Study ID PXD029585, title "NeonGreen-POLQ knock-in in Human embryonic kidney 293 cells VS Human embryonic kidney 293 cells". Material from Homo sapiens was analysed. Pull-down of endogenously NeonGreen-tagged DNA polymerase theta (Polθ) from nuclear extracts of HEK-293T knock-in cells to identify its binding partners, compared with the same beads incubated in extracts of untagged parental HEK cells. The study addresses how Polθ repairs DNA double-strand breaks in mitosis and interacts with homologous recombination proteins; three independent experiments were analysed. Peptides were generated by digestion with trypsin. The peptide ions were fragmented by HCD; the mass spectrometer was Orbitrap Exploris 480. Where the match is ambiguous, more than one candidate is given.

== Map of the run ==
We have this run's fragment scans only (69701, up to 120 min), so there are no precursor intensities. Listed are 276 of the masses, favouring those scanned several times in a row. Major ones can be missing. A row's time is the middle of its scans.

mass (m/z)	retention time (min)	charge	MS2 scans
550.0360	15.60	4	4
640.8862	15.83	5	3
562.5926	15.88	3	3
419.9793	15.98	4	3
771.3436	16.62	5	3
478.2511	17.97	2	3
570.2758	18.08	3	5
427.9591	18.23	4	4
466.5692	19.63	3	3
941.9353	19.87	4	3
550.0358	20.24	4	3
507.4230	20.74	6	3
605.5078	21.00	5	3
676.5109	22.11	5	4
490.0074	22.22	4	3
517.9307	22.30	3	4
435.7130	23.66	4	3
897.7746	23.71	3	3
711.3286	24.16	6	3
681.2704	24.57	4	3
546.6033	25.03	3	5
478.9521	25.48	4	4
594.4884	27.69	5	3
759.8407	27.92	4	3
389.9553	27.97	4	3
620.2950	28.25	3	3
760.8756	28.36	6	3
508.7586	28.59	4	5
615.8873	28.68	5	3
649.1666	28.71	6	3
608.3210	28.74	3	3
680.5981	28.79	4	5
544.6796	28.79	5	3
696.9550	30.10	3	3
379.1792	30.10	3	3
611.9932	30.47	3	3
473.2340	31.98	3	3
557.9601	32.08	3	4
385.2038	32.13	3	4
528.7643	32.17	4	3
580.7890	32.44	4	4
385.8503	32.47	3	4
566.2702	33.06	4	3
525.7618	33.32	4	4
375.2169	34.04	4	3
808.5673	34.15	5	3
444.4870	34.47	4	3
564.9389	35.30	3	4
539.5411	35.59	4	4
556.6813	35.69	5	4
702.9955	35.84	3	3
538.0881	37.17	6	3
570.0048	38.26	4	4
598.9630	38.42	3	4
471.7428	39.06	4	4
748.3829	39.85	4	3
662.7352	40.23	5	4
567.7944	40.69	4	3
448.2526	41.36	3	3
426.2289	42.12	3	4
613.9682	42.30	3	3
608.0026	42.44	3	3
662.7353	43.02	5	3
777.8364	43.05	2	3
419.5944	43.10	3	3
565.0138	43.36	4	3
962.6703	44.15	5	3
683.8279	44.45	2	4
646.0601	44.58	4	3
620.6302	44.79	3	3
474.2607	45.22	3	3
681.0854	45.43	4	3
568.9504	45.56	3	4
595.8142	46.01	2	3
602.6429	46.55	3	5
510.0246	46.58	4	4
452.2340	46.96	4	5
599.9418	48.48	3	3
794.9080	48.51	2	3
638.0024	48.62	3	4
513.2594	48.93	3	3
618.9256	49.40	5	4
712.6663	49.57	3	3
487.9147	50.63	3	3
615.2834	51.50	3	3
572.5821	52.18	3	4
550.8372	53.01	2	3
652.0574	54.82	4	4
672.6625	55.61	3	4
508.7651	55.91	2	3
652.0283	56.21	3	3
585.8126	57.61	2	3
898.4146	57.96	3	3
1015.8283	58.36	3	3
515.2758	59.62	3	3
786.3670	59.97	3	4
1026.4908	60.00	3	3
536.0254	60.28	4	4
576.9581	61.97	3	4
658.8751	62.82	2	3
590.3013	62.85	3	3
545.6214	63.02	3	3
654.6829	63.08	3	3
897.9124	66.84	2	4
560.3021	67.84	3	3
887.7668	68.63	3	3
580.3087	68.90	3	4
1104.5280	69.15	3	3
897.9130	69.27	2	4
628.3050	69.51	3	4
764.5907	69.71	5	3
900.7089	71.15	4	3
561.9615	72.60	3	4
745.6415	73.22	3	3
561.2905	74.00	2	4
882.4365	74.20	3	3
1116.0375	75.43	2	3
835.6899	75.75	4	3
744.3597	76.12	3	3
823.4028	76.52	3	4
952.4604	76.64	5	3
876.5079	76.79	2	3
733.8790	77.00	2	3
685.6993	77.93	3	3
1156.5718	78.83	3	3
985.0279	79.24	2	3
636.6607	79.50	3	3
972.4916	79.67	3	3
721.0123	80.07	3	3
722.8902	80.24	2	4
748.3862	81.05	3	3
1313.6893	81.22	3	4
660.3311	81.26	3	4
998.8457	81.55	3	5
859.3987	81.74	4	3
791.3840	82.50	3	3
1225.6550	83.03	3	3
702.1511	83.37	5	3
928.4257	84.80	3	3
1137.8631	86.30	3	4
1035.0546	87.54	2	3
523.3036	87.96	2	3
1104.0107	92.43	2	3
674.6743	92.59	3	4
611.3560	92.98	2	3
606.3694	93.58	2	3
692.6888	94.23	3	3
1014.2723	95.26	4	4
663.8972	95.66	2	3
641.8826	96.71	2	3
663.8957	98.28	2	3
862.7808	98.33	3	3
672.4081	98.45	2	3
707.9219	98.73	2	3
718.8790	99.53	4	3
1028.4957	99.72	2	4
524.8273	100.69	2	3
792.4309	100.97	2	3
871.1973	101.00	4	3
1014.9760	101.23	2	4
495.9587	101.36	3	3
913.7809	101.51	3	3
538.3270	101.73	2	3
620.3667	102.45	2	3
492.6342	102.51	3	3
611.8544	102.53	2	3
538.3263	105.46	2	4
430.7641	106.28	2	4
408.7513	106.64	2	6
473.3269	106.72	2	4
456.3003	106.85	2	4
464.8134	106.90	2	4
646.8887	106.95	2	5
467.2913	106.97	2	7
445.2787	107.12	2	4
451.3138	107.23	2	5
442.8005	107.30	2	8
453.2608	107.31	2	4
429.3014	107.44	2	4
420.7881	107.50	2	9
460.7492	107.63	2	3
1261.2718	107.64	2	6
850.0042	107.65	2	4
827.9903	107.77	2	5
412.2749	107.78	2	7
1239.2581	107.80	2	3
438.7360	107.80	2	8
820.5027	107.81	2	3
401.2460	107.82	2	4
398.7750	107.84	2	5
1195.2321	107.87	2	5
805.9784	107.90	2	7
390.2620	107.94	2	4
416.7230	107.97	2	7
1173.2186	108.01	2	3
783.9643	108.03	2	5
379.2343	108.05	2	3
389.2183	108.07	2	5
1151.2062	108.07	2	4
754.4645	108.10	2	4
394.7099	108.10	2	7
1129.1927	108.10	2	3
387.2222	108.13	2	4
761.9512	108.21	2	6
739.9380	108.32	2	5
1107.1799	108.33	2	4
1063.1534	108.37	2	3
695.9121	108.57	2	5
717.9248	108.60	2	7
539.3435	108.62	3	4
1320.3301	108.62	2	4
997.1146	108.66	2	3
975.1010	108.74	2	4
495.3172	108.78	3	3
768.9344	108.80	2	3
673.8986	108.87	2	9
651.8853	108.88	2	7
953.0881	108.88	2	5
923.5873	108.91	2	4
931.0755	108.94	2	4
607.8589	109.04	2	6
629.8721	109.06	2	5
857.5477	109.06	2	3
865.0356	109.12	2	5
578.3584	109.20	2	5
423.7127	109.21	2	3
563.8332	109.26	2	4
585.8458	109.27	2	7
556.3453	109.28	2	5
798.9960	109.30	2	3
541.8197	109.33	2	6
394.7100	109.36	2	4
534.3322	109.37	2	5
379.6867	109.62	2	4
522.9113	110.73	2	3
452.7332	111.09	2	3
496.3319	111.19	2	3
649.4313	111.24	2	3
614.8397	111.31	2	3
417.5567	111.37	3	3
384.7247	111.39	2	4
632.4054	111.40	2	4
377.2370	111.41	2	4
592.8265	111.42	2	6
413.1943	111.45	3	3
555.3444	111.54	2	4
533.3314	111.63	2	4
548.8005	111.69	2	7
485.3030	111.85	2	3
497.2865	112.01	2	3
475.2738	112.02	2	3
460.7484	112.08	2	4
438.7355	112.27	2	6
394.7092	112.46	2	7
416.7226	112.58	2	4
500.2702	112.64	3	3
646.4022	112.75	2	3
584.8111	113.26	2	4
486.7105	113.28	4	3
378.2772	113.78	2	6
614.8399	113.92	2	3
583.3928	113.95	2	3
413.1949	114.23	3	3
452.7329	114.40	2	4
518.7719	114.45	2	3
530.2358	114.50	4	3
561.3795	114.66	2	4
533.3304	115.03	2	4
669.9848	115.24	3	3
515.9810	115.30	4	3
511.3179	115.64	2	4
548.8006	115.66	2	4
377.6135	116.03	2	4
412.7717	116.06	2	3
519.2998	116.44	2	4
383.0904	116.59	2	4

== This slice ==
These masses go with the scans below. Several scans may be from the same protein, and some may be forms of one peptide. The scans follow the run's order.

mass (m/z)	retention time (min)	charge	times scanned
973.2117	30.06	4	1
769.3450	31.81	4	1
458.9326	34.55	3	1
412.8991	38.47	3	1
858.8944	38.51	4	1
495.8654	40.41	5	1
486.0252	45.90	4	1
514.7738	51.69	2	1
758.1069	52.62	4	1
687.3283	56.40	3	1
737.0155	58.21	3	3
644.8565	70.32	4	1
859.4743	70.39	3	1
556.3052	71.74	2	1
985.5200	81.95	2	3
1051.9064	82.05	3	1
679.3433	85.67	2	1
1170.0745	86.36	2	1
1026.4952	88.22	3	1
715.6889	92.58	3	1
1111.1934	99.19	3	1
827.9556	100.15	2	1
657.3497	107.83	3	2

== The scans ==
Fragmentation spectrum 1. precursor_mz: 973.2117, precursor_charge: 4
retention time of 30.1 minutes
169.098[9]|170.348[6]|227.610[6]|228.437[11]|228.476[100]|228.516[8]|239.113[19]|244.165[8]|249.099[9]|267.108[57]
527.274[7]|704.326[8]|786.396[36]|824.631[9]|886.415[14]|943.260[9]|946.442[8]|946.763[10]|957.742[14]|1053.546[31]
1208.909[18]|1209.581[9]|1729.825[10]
Assigned peaks: 244.165: y2, 786.396: y8, 1053.546: y11, 527.274: y11^2+, 1729.825: y19, 267.108: b2, 704.326: b13^2+, 946.442: b29^3+, 249.099: b2-H2O, 239.113: a2, 169.098: int PA
Proposed peptide: HEPVQPSAHHSAEPAEAGKAETSEGSGSAPAVPEASASPK, probability 60%

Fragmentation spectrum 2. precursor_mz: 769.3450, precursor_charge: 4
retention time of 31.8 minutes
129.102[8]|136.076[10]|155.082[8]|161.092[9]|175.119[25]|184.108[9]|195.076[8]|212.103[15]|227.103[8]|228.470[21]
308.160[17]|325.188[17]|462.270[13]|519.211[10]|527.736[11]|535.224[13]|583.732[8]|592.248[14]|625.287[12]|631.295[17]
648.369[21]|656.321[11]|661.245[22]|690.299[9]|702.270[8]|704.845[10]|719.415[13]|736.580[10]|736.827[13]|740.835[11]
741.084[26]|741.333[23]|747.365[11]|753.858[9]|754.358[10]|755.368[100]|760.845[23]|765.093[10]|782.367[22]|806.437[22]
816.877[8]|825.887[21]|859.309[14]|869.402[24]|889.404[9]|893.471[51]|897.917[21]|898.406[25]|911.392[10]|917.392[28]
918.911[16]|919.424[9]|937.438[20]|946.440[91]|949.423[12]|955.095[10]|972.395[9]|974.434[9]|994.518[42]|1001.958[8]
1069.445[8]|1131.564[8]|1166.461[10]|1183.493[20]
Assigned peaks: 175.119: y1, 462.270: y4, 648.369: y6, 719.415: y7, 806.437: y8, 893.471: y9, 994.518: y10, 1131.564: y11, 753.858: y16^2+, 782.367: y17^2+, 825.887: y18^2+, 869.402: y19^2+, 897.917: y20^2+, 946.440: y21^2+, 631.295: y21^3+, 1183.493: b10, 592.248: b10^2+, 972.395: b20^2+, 816.877: y18-H2O^2+, 889.404: y20-NH3^2+, 937.438: y21-H2O^2+, 1001.958: y22-H2O^2+, 519.211: b9-NH3^2+, 1166.461: b10-NH3, 583.732: b10-NH3^2+, 161.092: a2, 765.093: prec-NH3^4+, 155.082: int PG, 227.103: int EP, 136.076: imm Y, 754.358: y16^2+ 13C
Proposed peptide: TSYCRNP[+15.9949]LCEPGSSGGSSGSHTSSASVTSVR, probability 65%

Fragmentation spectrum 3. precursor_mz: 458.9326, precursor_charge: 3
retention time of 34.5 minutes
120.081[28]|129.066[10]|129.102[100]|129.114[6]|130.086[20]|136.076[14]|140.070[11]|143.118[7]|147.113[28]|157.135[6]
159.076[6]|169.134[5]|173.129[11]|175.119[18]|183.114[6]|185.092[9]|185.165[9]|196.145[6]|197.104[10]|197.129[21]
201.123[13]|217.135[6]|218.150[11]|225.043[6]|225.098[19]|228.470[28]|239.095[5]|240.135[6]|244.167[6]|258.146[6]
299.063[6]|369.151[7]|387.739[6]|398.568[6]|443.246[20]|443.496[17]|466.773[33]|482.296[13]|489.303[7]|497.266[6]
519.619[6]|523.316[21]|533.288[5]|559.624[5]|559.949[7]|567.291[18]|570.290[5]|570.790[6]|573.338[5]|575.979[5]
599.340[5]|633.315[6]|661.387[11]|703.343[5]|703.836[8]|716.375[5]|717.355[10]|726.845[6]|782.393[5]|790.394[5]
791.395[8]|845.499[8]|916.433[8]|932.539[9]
Assigned peaks: 147.113: y1, 533.288: y4, 661.387: y5, 387.739: y6^2+, 845.499: y7, 932.539: y8, 466.773: y8^2+, 523.316: y9^2+, 443.246: b4, 129.102: y1-H2O, 130.086: y1-NH3, 258.146: y2-H2O
Proposed peptide: ETVLSALKEKEK, probability 99%

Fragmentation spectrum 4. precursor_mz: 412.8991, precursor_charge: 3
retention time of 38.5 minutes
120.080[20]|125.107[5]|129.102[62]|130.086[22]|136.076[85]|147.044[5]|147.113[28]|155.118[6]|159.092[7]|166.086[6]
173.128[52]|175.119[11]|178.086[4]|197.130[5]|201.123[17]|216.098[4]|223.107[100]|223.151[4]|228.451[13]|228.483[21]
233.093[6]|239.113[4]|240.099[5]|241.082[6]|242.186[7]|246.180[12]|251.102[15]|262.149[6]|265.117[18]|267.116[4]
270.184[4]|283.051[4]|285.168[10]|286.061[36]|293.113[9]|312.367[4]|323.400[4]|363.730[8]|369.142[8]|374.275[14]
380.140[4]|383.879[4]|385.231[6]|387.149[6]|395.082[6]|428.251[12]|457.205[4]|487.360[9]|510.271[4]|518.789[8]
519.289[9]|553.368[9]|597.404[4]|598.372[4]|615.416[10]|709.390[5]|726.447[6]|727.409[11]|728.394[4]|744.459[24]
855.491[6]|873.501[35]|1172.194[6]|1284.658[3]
Assigned peaks: 147.113: y1, 246.180: y2, 374.275: y3, 487.360: y4, 615.416: y5, 744.459: y6, 873.501: y7, 518.789: y8^2+, 201.123: b2, 129.102: y1-H2O, 130.086: y1-NH3, 726.447: y6-H2O, 363.730: y6-H2O^2+, 855.491: y7-H2O, 428.251: y7-H2O^2+, 510.271: y8-NH3^2+, 173.128: a2, 223.107: int SY-CO, 233.093: int SY-H2O, 242.186: int LK, 251.102: int SY, 265.117: int YE-CO, 293.113: int YE, 369.142: int EEQ-H2O, 387.149: int EEQ, 136.076: imm Y, 519.289: y8^2+ 13C
Proposed peptide: LSYEEQLKVK, probability 99%

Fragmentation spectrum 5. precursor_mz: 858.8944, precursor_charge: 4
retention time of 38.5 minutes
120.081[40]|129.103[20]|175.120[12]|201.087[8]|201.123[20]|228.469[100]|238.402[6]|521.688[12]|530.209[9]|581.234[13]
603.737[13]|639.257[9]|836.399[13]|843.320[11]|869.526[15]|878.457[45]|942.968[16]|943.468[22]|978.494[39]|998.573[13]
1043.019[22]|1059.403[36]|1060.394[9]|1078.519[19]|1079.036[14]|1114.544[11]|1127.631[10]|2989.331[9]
Assigned peaks: 175.120: y1, 869.526: y7, 998.573: y8, 1127.631: y9, 878.457: y15^2+, 942.968: y16^2+, 978.494: y17^2+, 1043.019: y18^2+, 1078.519: y19^2+, 843.320: b8, 1059.403: b10, 530.209: b10^2+, 603.737: b11^2+, 639.257: b12^2+, 2989.331: y27-NH3, 521.688: b10-NH3^2+, 201.087: int AE, 120.081: imm F, 943.468: y16^2+ 13C
Proposed peptide: DSSHNSTNSEFAAEAEGQNDTIEEPNKVQKR, probability 90%

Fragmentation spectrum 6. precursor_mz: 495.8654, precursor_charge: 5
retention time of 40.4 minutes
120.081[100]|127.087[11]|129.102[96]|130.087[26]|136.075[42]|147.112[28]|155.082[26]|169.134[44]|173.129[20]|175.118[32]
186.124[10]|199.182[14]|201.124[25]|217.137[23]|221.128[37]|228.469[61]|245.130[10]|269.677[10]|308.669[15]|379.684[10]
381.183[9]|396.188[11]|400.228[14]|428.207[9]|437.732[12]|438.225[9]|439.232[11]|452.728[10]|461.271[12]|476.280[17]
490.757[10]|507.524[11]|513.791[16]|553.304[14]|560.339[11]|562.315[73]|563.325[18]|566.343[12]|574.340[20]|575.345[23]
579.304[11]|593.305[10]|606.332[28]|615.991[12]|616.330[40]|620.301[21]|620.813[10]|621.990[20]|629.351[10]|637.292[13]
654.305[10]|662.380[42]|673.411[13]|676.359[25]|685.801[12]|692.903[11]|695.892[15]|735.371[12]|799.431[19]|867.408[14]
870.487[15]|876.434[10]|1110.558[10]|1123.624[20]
Assigned peaks: 175.118: y1, 476.280: y4, 575.345: y5, 662.380: y6, 799.431: y7, 400.228: y7^2+, 870.487: y8, 513.791: y10^2+, 1123.624: y11, 562.315: y11^2+, 695.892: y14^2+, 676.359: y19^3+, 201.124: b2, 620.301: b11^2+, 553.304: y11-H2O^2+, 173.129: a2, 637.292: int PQHHH, 120.081: imm F
Proposed peptide: LSTFPQHHHPGIPGVAHSVISTR, probability 99%

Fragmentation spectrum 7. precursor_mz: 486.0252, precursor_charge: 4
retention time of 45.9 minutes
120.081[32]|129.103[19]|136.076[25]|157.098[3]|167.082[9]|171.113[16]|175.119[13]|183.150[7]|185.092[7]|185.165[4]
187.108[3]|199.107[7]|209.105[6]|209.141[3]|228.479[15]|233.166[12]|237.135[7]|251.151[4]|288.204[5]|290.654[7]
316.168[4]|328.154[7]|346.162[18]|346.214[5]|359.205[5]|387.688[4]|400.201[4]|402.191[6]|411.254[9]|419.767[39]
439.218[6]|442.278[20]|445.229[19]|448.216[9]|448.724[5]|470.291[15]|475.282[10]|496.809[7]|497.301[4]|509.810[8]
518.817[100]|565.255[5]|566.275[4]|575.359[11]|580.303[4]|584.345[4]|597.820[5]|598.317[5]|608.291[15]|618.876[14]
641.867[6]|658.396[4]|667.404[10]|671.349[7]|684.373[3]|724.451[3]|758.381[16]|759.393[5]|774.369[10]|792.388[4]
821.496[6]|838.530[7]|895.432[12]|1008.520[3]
Assigned peaks: 175.119: y1, 359.205: y3, 838.530: y7, 419.767: y7^2+, 470.291: y8^2+, 518.817: y9^2+, 346.214: y9^3+, 575.359: y10^2+, 618.876: y11^2+, 667.404: y12^2+, 209.105: b2, 346.162: b3, 445.229: b4, 608.291: b5, 792.388: b7, 724.451: y6-NH3, 821.496: y7-NH3, 411.254: y7-NH3^2+, 509.810: y9-H2O^2+, 658.396: y12-H2O^2+, 328.154: b3-H2O, 774.369: b7-H2O, 387.688: b7-H2O^2+, 580.303: a5, 157.098: int PS-CO, 167.082: int PS-H2O, 171.113: int PT-CO, 185.092: int PS, 199.107: int PT, 209.141: int HV-CO, 237.135: int HV, 400.201: int HVY, 136.076: imm Y
Proposed peptide: AHHVYPSLPTPLLRPSR, probability 99%

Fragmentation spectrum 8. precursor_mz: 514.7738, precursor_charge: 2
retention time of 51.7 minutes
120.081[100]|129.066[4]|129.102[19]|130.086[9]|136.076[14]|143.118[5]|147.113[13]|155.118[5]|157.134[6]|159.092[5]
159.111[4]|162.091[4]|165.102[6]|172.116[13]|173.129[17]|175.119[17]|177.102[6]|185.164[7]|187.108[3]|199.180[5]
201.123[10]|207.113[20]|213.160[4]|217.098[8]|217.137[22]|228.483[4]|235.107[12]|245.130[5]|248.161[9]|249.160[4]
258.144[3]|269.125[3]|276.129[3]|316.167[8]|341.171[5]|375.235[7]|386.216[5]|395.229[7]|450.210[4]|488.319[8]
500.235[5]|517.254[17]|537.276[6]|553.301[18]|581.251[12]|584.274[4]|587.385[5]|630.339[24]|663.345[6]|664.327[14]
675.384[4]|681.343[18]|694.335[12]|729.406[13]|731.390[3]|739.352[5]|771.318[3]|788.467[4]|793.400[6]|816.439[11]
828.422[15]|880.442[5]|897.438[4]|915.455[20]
Assigned peaks: 147.113: y1, 248.161: y2, 395.229: y3, 553.301: y5, 828.422: y7, 915.455: y8, 201.123: b2, 129.102: y1-H2O, 130.086: y1-NH3, 663.345: y6-H2O, 664.327: y6-NH3, 897.438: y8-H2O, 173.129: a2, 120.081: imm F
Proposed peptide: LSFQGTFTK, probability 99%
Probably co-isolated: FSVLMQM[+15.9949]R (2+), giving 175.119: y1, 235.107: b2, 450.210: y3, 581.251: y4, 694.335: y5, 793.400: y6, 880.442: y7

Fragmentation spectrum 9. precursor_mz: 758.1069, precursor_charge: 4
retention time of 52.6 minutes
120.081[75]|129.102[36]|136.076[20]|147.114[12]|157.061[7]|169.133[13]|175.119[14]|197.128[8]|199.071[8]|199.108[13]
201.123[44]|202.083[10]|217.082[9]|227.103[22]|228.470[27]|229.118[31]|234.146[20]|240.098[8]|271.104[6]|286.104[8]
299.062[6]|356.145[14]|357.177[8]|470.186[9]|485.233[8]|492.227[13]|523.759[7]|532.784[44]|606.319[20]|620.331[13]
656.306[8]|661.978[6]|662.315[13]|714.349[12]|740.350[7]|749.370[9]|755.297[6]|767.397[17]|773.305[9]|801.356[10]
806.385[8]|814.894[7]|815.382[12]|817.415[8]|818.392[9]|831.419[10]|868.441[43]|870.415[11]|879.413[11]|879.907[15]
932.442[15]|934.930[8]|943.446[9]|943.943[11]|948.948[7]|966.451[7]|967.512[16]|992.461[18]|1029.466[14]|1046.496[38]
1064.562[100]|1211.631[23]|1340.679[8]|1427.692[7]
Assigned peaks: 147.114: y1, 234.146: y2, 492.227: y4, 620.331: y5, 767.397: y6, 868.441: y7, 967.512: y8, 1064.562: y9, 532.784: y9^2+, 1211.631: y10, 606.319: y10^2+, 1340.679: y11, 1427.692: y12, 714.349: y12^2+, 814.894: y14^2+, 879.413: y15^2+, 943.943: y16^2+, 992.461: y17^2+, 661.978: y17^3+, 229.118: b2, 357.177: b3, 485.233: b4, 817.415: b7, 932.442: b8, 1046.496: b9, 523.759: b9^2+, 129.102: y1-H2O, 749.370: y6-H2O, 662.315: y11-NH3^2+, 806.385: y14-NH3^2+, 870.415: y15-H2O^2+, 934.930: y16-H2O^2+, 1029.466: b9-NH3, 201.123: a2, 169.133: int PV-CO, 197.128: int PV, 199.071: int SE-H2O, 199.108: int PE-CO, 202.083: int NS, 217.082: int SE, 227.103: int PE, 356.145: int PEE, 470.186: int NPEE, 120.081: imm F, 879.907: y15^2+ 13C
Proposed peptide: VEQQKGFDNPEENSSEFPVTFKEESK, probability 99%

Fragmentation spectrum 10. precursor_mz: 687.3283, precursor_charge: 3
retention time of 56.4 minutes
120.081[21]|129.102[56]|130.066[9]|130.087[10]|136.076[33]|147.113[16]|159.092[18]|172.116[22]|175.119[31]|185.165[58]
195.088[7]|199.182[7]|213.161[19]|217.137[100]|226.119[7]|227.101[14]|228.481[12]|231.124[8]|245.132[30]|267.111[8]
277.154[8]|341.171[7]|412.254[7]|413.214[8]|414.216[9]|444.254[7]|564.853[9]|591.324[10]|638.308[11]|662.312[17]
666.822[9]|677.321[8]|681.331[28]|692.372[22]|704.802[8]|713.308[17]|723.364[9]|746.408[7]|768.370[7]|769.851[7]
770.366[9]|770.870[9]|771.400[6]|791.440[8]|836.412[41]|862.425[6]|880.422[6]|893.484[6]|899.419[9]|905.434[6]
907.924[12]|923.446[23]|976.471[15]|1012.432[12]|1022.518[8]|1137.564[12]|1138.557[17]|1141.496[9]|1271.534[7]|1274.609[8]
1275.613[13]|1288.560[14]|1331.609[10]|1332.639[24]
Assigned peaks: 175.119: y1, 444.254: y4, 591.324: y5, 692.372: y6, 791.440: y7, 677.321: b5, 1012.432: b8, 1141.496: b9, 681.331: prec-H2O^3+, 120.081: imm F, 136.076: imm Y
Proposed peptide: LRYDEYGDEQVTFTAPR, probability 99%

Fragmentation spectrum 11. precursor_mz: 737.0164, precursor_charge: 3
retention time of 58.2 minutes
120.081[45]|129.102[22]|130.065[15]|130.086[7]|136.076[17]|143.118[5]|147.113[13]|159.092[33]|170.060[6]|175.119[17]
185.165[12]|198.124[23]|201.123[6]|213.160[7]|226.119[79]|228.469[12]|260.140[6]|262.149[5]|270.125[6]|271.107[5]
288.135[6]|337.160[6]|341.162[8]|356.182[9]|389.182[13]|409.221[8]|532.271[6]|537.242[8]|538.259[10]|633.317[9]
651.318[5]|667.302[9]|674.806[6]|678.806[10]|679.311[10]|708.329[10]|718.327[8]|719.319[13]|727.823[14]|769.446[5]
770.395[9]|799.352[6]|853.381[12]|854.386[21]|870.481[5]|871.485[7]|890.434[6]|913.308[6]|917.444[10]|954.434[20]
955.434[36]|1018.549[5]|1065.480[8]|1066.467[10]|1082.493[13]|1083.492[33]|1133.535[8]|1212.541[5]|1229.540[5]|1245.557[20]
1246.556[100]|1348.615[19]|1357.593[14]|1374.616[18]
Assigned peaks: 147.113: y1, 532.271: y5, 633.317: y6, 917.444: y8, 1133.535: y10, 1348.615: y12, 674.806: y12^2+, 890.434: y16^2+, 288.135: b2, 129.102: y1-H2O, 130.086: y1-NH3, 1229.540: y11-H2O, 270.125: b2-H2O, 341.162: b3-H2O, 260.140: a2, 120.081: imm F, 159.092: imm W
Proposed peptide: WTAAFNGITNSEFHTGQAEK, probability 90%
Probably co-isolated: PQYQTWEEFSR (2+), giving 175.119: y1, 226.119: b2, 262.149: y2, 389.182: b3, 409.221: y3, 538.259: y4, 667.302: y5, 853.381: y6, 954.434: y7, 1082.493: y8, 1245.557: y9

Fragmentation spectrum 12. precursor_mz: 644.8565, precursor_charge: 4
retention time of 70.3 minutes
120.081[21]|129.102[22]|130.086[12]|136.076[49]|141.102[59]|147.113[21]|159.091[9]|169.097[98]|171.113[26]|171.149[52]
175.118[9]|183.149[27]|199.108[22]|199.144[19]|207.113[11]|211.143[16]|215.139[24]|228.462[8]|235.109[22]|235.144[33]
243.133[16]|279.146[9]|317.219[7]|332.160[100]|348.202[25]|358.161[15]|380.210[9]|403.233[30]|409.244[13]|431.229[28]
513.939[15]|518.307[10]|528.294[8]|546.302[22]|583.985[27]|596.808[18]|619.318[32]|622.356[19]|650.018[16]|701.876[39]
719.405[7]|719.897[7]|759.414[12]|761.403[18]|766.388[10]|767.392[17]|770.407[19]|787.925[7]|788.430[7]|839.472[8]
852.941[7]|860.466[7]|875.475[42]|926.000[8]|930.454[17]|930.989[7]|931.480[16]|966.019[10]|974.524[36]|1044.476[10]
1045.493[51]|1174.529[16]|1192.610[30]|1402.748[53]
Assigned peaks: 147.113: y1, 317.219: y3, 622.356: y6, 759.414: y7, 380.210: y7^2+, 860.466: y8, 1192.610: y12, 596.808: y12^2+, 1402.748: y14, 701.876: y14^2+, 770.407: y15^2+, 513.939: y15^3+, 875.475: y17^2+, 583.985: y17^3+, 926.000: y18^2+, 974.524: y19^2+, 650.018: y19^3+, 199.144: b2, 129.102: y1-H2O, 130.086: y1-NH3, 761.403: y15-H2O^2+, 966.019: y19-NH3^2+, 171.149: a2, 332.160: int PAY, 348.202: int PIH, 409.244: int PTPI, 431.229: int VPAY, 546.302: int PTPIH, 120.081: imm F, 136.076: imm Y
Proposed peptide: VVPAYVPTPIHPIFGGATHSAFGLK, probability 99%
Probably co-isolated: IEDYFPEFAR (2+), giving 175.118: y1, 243.133: b2, 358.161: b3, 619.318: y5, 766.388: y6, 1044.476: y8

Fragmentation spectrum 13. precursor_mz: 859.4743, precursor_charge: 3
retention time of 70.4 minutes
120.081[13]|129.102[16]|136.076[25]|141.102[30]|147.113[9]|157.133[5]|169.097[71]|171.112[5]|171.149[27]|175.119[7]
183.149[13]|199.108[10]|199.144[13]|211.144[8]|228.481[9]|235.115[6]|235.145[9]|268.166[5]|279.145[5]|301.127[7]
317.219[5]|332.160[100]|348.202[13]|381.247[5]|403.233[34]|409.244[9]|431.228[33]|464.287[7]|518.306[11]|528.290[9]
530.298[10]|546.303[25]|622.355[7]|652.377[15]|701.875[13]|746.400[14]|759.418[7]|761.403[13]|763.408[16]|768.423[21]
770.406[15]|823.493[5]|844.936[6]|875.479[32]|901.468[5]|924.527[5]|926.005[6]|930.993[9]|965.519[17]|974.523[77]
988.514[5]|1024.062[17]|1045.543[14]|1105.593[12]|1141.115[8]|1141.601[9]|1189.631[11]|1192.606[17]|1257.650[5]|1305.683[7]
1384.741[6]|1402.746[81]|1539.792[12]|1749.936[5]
Same neutral mass as scan 12, in a different charge state and at about the same time. Recurring here: that scan's y7, y12, y14, y14^2+, y15^2+, y17^2+, y18^2+ and y19^2+.
Assigned peaks: 147.113: y1, 317.219: y3, 464.287: y4, 268.166: y5^2+, 622.355: y6, 759.418: y7, 988.514: y10, 1045.543: y11, 1192.606: y12, 1305.683: y13, 1402.746: y14, 701.875: y14^2+, 1539.792: y15, 770.406: y15^2+, 1749.936: y17, 875.479: y17^2+, 926.005: y18^2+, 974.523: y19^2+, 1024.062: y20^2+, 1105.593: y21^2+, 1141.115: y22^2+, 1189.631: y23^2+, 199.144: b2, 530.298: b5, 924.527: b9, 129.102: y1-H2O, 518.306: y5-NH3, 1384.741: y14-H2O, 761.403: y15-H2O^2+, 965.519: y19-H2O^2+, 171.149: a2, 141.102: int PA-CO, 169.097: int PA, 171.112: int GL, 183.149: int PI-CO, 199.108: int PT, 211.144: int PI, 332.160: int PAY, 348.202: int PIH, 409.244: int PTPI, 431.228: int VPAY, 546.303: int PTPIH, 120.081: imm F, 136.076: imm Y
Proposed peptide: VVPAYVPTPIHPIFGGATHSAFGLK, probability 99%

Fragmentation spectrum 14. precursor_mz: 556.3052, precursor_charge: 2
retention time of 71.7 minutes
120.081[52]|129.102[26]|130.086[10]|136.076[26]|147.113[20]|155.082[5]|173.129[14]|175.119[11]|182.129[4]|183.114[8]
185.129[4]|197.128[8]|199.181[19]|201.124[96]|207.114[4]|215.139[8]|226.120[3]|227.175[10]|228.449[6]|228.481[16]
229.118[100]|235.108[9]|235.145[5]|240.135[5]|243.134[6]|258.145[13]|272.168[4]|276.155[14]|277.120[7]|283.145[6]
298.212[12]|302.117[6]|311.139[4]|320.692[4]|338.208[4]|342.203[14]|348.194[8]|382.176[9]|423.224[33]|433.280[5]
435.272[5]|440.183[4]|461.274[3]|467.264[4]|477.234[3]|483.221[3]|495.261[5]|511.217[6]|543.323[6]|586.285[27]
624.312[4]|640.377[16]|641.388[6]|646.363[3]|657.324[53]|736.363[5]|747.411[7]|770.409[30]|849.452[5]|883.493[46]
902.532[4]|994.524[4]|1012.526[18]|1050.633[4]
Assigned peaks: 147.113: y1, 276.155: y2, 423.224: y3, 586.285: y4, 657.324: y5, 770.409: y6, 883.493: y7, 1012.526: y8, 229.118: b2, 342.203: b3, 129.102: y1-H2O, 130.086: y1-NH3, 258.145: y2-H2O, 994.524: y8-H2O, 201.124: a2, 185.129: int IA, 199.181: int LI-CO, 207.114: int AY-CO, 215.139: int EL-CO, 227.175: int LI, 235.108: int AY, 243.134: int EL, 277.120: int FE, 283.145: int YF-CO, 298.212: int LIA, 311.139: int YF, 348.194: int IAY, 382.176: int AYF, 440.183: int YFE, 461.274: int LIAY, 495.261: int IAYF, 511.217: int AYFE, 120.081: imm F, 136.076: imm Y
Proposed peptide: VELIAYFEK, probability 99%

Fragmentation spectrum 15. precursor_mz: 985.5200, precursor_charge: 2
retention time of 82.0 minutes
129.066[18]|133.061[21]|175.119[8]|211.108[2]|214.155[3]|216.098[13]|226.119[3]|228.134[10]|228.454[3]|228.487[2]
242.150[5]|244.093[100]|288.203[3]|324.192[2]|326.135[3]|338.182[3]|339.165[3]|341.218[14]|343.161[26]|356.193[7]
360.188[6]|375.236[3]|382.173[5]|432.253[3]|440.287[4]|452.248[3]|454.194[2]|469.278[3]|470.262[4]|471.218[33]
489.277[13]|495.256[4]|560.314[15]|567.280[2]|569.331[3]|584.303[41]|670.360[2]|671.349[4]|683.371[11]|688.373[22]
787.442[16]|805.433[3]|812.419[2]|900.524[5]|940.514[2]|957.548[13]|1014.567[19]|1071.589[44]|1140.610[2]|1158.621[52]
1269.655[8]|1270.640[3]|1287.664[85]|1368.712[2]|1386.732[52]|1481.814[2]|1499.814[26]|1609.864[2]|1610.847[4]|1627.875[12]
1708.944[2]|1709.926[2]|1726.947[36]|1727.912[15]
Assigned peaks: 175.119: y1, 288.203: y2, 1287.664: y11, 1386.732: y12, 1499.814: y13, 242.150: b2, 471.218: b4, 584.303: b5, 683.371: b6, 1269.655: y11-H2O, 1270.640: y11-NH3, 1481.814: y13-H2O, 339.165: b3-H2O, 454.194: b4-NH3, 567.280: b5-NH3, 214.155: a2, 343.161: int LDN
Proposed peptide: QLDNIVGERGRLDSELR, probability 75%; else QLNDIVGERGRLDSELR, probability 15%
Two adjacent residues could be the other way round.

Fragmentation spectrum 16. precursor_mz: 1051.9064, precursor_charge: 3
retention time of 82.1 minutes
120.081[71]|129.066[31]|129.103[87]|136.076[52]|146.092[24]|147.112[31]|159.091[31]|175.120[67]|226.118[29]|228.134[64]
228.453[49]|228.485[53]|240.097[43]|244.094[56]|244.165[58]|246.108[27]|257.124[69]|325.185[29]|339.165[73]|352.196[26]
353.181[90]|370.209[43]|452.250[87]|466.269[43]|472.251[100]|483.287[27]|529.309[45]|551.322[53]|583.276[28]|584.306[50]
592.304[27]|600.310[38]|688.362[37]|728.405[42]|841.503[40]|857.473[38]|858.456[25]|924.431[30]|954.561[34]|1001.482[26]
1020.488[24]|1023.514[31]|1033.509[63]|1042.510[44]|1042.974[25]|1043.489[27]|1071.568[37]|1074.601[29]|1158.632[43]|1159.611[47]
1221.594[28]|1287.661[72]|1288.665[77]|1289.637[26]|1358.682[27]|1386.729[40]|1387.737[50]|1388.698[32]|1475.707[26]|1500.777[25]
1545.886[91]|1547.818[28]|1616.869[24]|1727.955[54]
Assigned peaks: 147.112: y1, 472.251: y5, 600.310: y6, 728.405: y7, 954.561: y9, 1545.886: y14, 257.124: b2, 370.209: b3, 483.287: b4, 129.103: y1-H2O, 583.276: y6-NH3, 1727.955: y17-NH3, 240.097: b2-NH3, 352.196: b3-H2O, 353.181: b3-NH3, 466.269: b4-NH3, 228.134: int VAG, 120.081: imm F
Proposed peptide: QQIILANQDGGTVAGAAPTFFVILKQPGNGK, probability 90%

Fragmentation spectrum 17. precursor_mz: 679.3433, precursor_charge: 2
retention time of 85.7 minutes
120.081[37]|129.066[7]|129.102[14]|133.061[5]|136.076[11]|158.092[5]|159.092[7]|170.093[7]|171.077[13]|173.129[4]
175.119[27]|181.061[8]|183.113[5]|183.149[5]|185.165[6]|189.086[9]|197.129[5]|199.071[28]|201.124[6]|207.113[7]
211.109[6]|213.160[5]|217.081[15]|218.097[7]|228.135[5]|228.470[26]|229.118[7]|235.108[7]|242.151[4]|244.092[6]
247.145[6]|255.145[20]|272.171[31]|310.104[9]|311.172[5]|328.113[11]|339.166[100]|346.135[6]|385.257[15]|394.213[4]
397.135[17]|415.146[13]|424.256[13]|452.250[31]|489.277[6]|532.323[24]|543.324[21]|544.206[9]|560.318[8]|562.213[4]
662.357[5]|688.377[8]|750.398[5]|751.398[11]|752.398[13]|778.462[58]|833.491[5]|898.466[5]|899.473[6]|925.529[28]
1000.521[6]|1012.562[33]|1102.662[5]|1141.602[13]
Assigned peaks: 175.119: y1, 272.171: y2, 385.257: y3, 532.323: y4, 778.462: y6, 925.529: y7, 1012.562: y8, 1141.602: y9, 217.081: b2, 158.092: y1-NH3, 255.145: y2-NH3, 199.071: b2-H2O, 328.113: b3-H2O, 415.146: b4-H2O, 562.213: b5-H2O, 189.086: a2, 207.113: int SF-CO, 235.108: int SF, 247.145: int FV, 394.213: int FVF, 120.081: imm F
Proposed peptide: ESESFVFFLPR, probability 99%

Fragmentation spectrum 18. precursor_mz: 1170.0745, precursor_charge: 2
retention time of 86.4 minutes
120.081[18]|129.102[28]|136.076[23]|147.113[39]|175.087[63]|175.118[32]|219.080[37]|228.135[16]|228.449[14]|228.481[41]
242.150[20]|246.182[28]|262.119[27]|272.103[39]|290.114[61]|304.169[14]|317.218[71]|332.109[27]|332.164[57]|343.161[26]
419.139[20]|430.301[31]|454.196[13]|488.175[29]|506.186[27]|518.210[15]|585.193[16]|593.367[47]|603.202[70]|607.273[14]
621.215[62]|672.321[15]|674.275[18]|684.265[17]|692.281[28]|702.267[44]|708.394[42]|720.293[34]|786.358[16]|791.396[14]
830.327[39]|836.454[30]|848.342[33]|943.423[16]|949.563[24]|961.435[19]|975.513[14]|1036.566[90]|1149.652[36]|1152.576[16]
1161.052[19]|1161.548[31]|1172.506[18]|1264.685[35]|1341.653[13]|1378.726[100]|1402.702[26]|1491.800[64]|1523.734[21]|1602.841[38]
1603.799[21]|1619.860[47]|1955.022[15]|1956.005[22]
Assigned peaks: no ion series assigned
Proposed peptide: unassigned

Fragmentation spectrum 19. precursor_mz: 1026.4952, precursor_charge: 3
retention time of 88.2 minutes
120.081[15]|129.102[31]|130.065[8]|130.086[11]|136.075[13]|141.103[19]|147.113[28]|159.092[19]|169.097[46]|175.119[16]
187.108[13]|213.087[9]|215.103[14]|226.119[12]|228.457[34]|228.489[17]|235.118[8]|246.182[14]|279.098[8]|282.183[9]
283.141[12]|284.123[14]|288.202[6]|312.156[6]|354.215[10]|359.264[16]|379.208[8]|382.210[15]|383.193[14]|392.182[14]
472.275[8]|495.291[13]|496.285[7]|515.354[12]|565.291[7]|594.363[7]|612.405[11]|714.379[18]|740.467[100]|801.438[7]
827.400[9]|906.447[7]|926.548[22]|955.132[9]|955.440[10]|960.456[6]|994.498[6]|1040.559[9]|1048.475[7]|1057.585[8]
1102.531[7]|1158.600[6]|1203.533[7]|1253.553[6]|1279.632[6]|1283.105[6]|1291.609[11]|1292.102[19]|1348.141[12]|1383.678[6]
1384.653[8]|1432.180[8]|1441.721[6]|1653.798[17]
Assigned peaks: no ion series assigned
Proposed peptide: unknown

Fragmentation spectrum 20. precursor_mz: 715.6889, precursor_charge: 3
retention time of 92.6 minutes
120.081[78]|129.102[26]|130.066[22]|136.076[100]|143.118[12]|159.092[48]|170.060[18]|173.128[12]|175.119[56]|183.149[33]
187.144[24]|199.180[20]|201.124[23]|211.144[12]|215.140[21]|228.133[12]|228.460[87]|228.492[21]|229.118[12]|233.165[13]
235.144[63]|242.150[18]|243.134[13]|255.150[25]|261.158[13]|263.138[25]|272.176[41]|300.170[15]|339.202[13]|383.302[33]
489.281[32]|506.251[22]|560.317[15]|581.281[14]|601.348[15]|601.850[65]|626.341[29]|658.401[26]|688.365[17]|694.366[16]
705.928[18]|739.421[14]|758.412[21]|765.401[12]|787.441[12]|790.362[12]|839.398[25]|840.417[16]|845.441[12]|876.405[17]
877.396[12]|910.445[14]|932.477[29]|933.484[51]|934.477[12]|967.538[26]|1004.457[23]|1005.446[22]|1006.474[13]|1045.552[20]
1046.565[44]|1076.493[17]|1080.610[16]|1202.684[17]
Assigned peaks: 175.119: y1, 910.445: y8, 506.251: y9^2+, 201.124: b2, 173.128: a2, 120.081: imm F, 136.076: imm Y
Proposed peptide: ISPDAFFQINTAGAEMLYR at M+1, probability 60%

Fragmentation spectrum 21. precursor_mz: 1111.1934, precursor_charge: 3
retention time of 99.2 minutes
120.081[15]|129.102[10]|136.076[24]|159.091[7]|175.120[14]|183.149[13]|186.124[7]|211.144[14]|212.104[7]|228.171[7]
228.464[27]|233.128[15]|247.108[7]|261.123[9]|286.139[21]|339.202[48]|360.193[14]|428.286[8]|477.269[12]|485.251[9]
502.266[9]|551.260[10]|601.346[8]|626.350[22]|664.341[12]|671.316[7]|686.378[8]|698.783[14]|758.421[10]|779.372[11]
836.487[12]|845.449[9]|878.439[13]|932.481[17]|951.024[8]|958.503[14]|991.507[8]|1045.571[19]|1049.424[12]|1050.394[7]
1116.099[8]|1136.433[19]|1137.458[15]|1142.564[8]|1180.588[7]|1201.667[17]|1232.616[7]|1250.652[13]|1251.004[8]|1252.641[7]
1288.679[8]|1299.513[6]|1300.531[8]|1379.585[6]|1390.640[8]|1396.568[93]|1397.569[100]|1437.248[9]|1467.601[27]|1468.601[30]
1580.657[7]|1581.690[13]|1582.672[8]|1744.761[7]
Assigned peaks: 175.120: y1, 485.251: y3, 671.316: y5, 1049.424: y9, 1136.433: y10, 1299.513: y11, 1396.568: y12, 698.783: y12^2+, 1467.601: y13, 1580.657: y14, 477.269: b4, 247.108: b2-H2O, 360.193: b3-H2O, 1232.616: b13-H2O, 339.202: int PLQ, 502.266: int PLQY, 120.081: imm F, 136.076: imm Y, 1397.569: y12 13C, 1468.601: y13 13C
Proposed peptide: YTIVVSATASDAAPLQYLAPYSGCSMGEYFR, probability 90%

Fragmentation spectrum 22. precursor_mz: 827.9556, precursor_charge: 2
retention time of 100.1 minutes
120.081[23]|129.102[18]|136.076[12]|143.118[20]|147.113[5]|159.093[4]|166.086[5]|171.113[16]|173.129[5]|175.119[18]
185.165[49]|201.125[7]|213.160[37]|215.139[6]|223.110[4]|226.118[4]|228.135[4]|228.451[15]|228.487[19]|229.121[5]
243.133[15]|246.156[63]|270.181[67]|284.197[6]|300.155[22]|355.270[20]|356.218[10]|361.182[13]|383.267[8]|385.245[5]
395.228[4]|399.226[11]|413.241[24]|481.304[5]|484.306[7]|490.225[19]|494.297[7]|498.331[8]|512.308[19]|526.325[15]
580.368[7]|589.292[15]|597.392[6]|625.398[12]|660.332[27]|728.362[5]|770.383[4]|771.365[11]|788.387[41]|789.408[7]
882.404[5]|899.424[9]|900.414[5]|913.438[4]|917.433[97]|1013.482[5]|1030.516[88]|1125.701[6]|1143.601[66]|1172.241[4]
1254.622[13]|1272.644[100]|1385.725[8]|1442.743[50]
Assigned peaks: 175.119: y1, 246.156: y2, 361.182: y3, 490.225: y4, 589.292: y5, 660.332: y6, 788.387: y7, 917.433: y8, 1030.516: y9, 1143.601: y10, 1272.644: y11, 1385.725: y12, 1442.743: y13, 213.160: b2, 270.181: b3, 383.267: b4, 512.308: b5, 625.398: b6, 770.383: y7-H2O, 771.365: y7-NH3, 899.424: y8-H2O, 900.414: y8-NH3, 1013.482: y9-NH3, 1254.622: y11-H2O, 494.297: b5-H2O, 185.165: a2, 355.270: a4, 143.118: int LG-CO, 171.113: int LG, 215.139: int IE-CO, 243.133: int IE, 284.197: int LGI, 300.155: int GIE, 356.218: int IEL, 413.241: int LGIE
Proposed peptide: VLGIELLEQAVEDAR, probability 99%

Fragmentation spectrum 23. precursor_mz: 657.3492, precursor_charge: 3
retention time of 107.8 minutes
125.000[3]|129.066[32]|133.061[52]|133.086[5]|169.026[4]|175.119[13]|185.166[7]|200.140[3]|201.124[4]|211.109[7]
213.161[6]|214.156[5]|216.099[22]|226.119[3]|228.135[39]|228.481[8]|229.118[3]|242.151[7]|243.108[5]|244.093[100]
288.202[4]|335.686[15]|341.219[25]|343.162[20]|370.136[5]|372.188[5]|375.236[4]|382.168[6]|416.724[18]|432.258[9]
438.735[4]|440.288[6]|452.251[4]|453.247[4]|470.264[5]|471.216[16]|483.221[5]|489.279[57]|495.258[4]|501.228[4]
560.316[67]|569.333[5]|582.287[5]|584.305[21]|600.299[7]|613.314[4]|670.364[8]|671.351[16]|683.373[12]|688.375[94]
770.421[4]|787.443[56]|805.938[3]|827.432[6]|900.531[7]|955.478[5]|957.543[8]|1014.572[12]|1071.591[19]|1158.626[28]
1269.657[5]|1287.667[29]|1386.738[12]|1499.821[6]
Assigned peaks: 175.119: y1, 288.202: y2, 1287.667: y11, 1386.738: y12, 1499.821: y13, 242.151: b2, 471.216: b4, 584.305: b5, 683.373: b6, 1269.657: y11-H2O, 214.156: a2
Proposed peptide: QLDNIVGERGRLDSELR, probability 90%

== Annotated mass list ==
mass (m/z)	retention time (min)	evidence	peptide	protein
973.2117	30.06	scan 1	HEPVQPSAHHSAEPAEAGKAETSEGSGSAPAVPEASASPK (uncertain)	MECP2, if the peptide is right
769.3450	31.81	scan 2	TSYCRNP[+15.9949]LCEPGSSGGSSGSHTSSASVTSVR (uncertain)	TMEM39B, if the peptide is right
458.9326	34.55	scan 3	ETVLSALKEKEK	POM121
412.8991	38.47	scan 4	LSYEEQLKVK	TRMT2B
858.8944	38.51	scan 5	DSSHNSTNSEFAAEAEGQNDTIEEPNKVQKR	TATDN2
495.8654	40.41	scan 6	LSTFPQHHHPGIPGVAHSVISTR	NFIB
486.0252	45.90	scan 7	AHHVYPSLPTPLLRPSR	POM121
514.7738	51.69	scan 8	LSFQGTFTK	TATDN2
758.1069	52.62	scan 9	VEQQKGFDNPEENSSEFPVTFKEESK	MGA
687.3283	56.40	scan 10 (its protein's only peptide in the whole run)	LRYDEYGDEQVTFTAPR	DNAJC18 (rests on one peptide)
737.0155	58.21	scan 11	WTAAFNGITNSEFHTGQAEK	TRMT2B
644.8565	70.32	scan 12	VVPAYVPTPIHPIFGGATHSAFGLK	POM121
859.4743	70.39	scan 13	VVPAYVPTPIHPIFGGATHSAFGLK	POM121
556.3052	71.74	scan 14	VELIAYFEK	MECP2
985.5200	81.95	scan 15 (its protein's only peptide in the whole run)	QLDNIVGERGRLDSELR (uncertain)	KRT6B (or a close relative), a contaminant, if the peptide is right (rests on one peptide)
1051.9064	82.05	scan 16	QQIILANQDGGTVAGAAPTFFVILKQPGNGK	MGA
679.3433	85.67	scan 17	ESESFVFFLPR	TMEM131L
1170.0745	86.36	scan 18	no label	-
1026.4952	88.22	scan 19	no label	-
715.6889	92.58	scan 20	ISPDAFFQINTAGAEMLYR at M+1 (uncertain)	TRMT2B, if the peptide is right
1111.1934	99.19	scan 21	YTIVVSATASDAAPLQYLAPYSGCSMGEYFR	ATP5F1A
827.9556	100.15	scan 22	VLGIELLEQAVEDAR	TRMT2B
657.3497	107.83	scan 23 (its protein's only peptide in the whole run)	QLDNIVGERGRLDSELR	KRT6B (or a close relative), a contaminant (rests on one peptide)

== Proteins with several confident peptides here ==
- Scans 3, 7, 12 and 13: 3 peptides of Nuclear envelope pore membrane protein POM 121 (POM121, Q96HA1). These scans cover residues 194-210, 310-321 and 1017-1041 of its 1249 residues.
- Scans 4, 11 and 22: 3 peptides of tRNA (uracil-5-)-methyltransferase homolog B (TRMT2B, Q96GJ1). These scans cover residues 94-103 and 369-403 of its 504 residues. Scan 20 may belong here too.
- Scans 5 and 8: 2 peptides of 3'-5' RNA nuclease TATDN2 (TATDN2, Q93075). These scans cover residues 143-173 and 509-517 of its 761 residues.
- Scans 9 and 16: 2 peptides of MAX gene-associated protein (MGA, Q8IWI9). These scans cover residues 5-35 and 2114-2139 of its 3065 residues.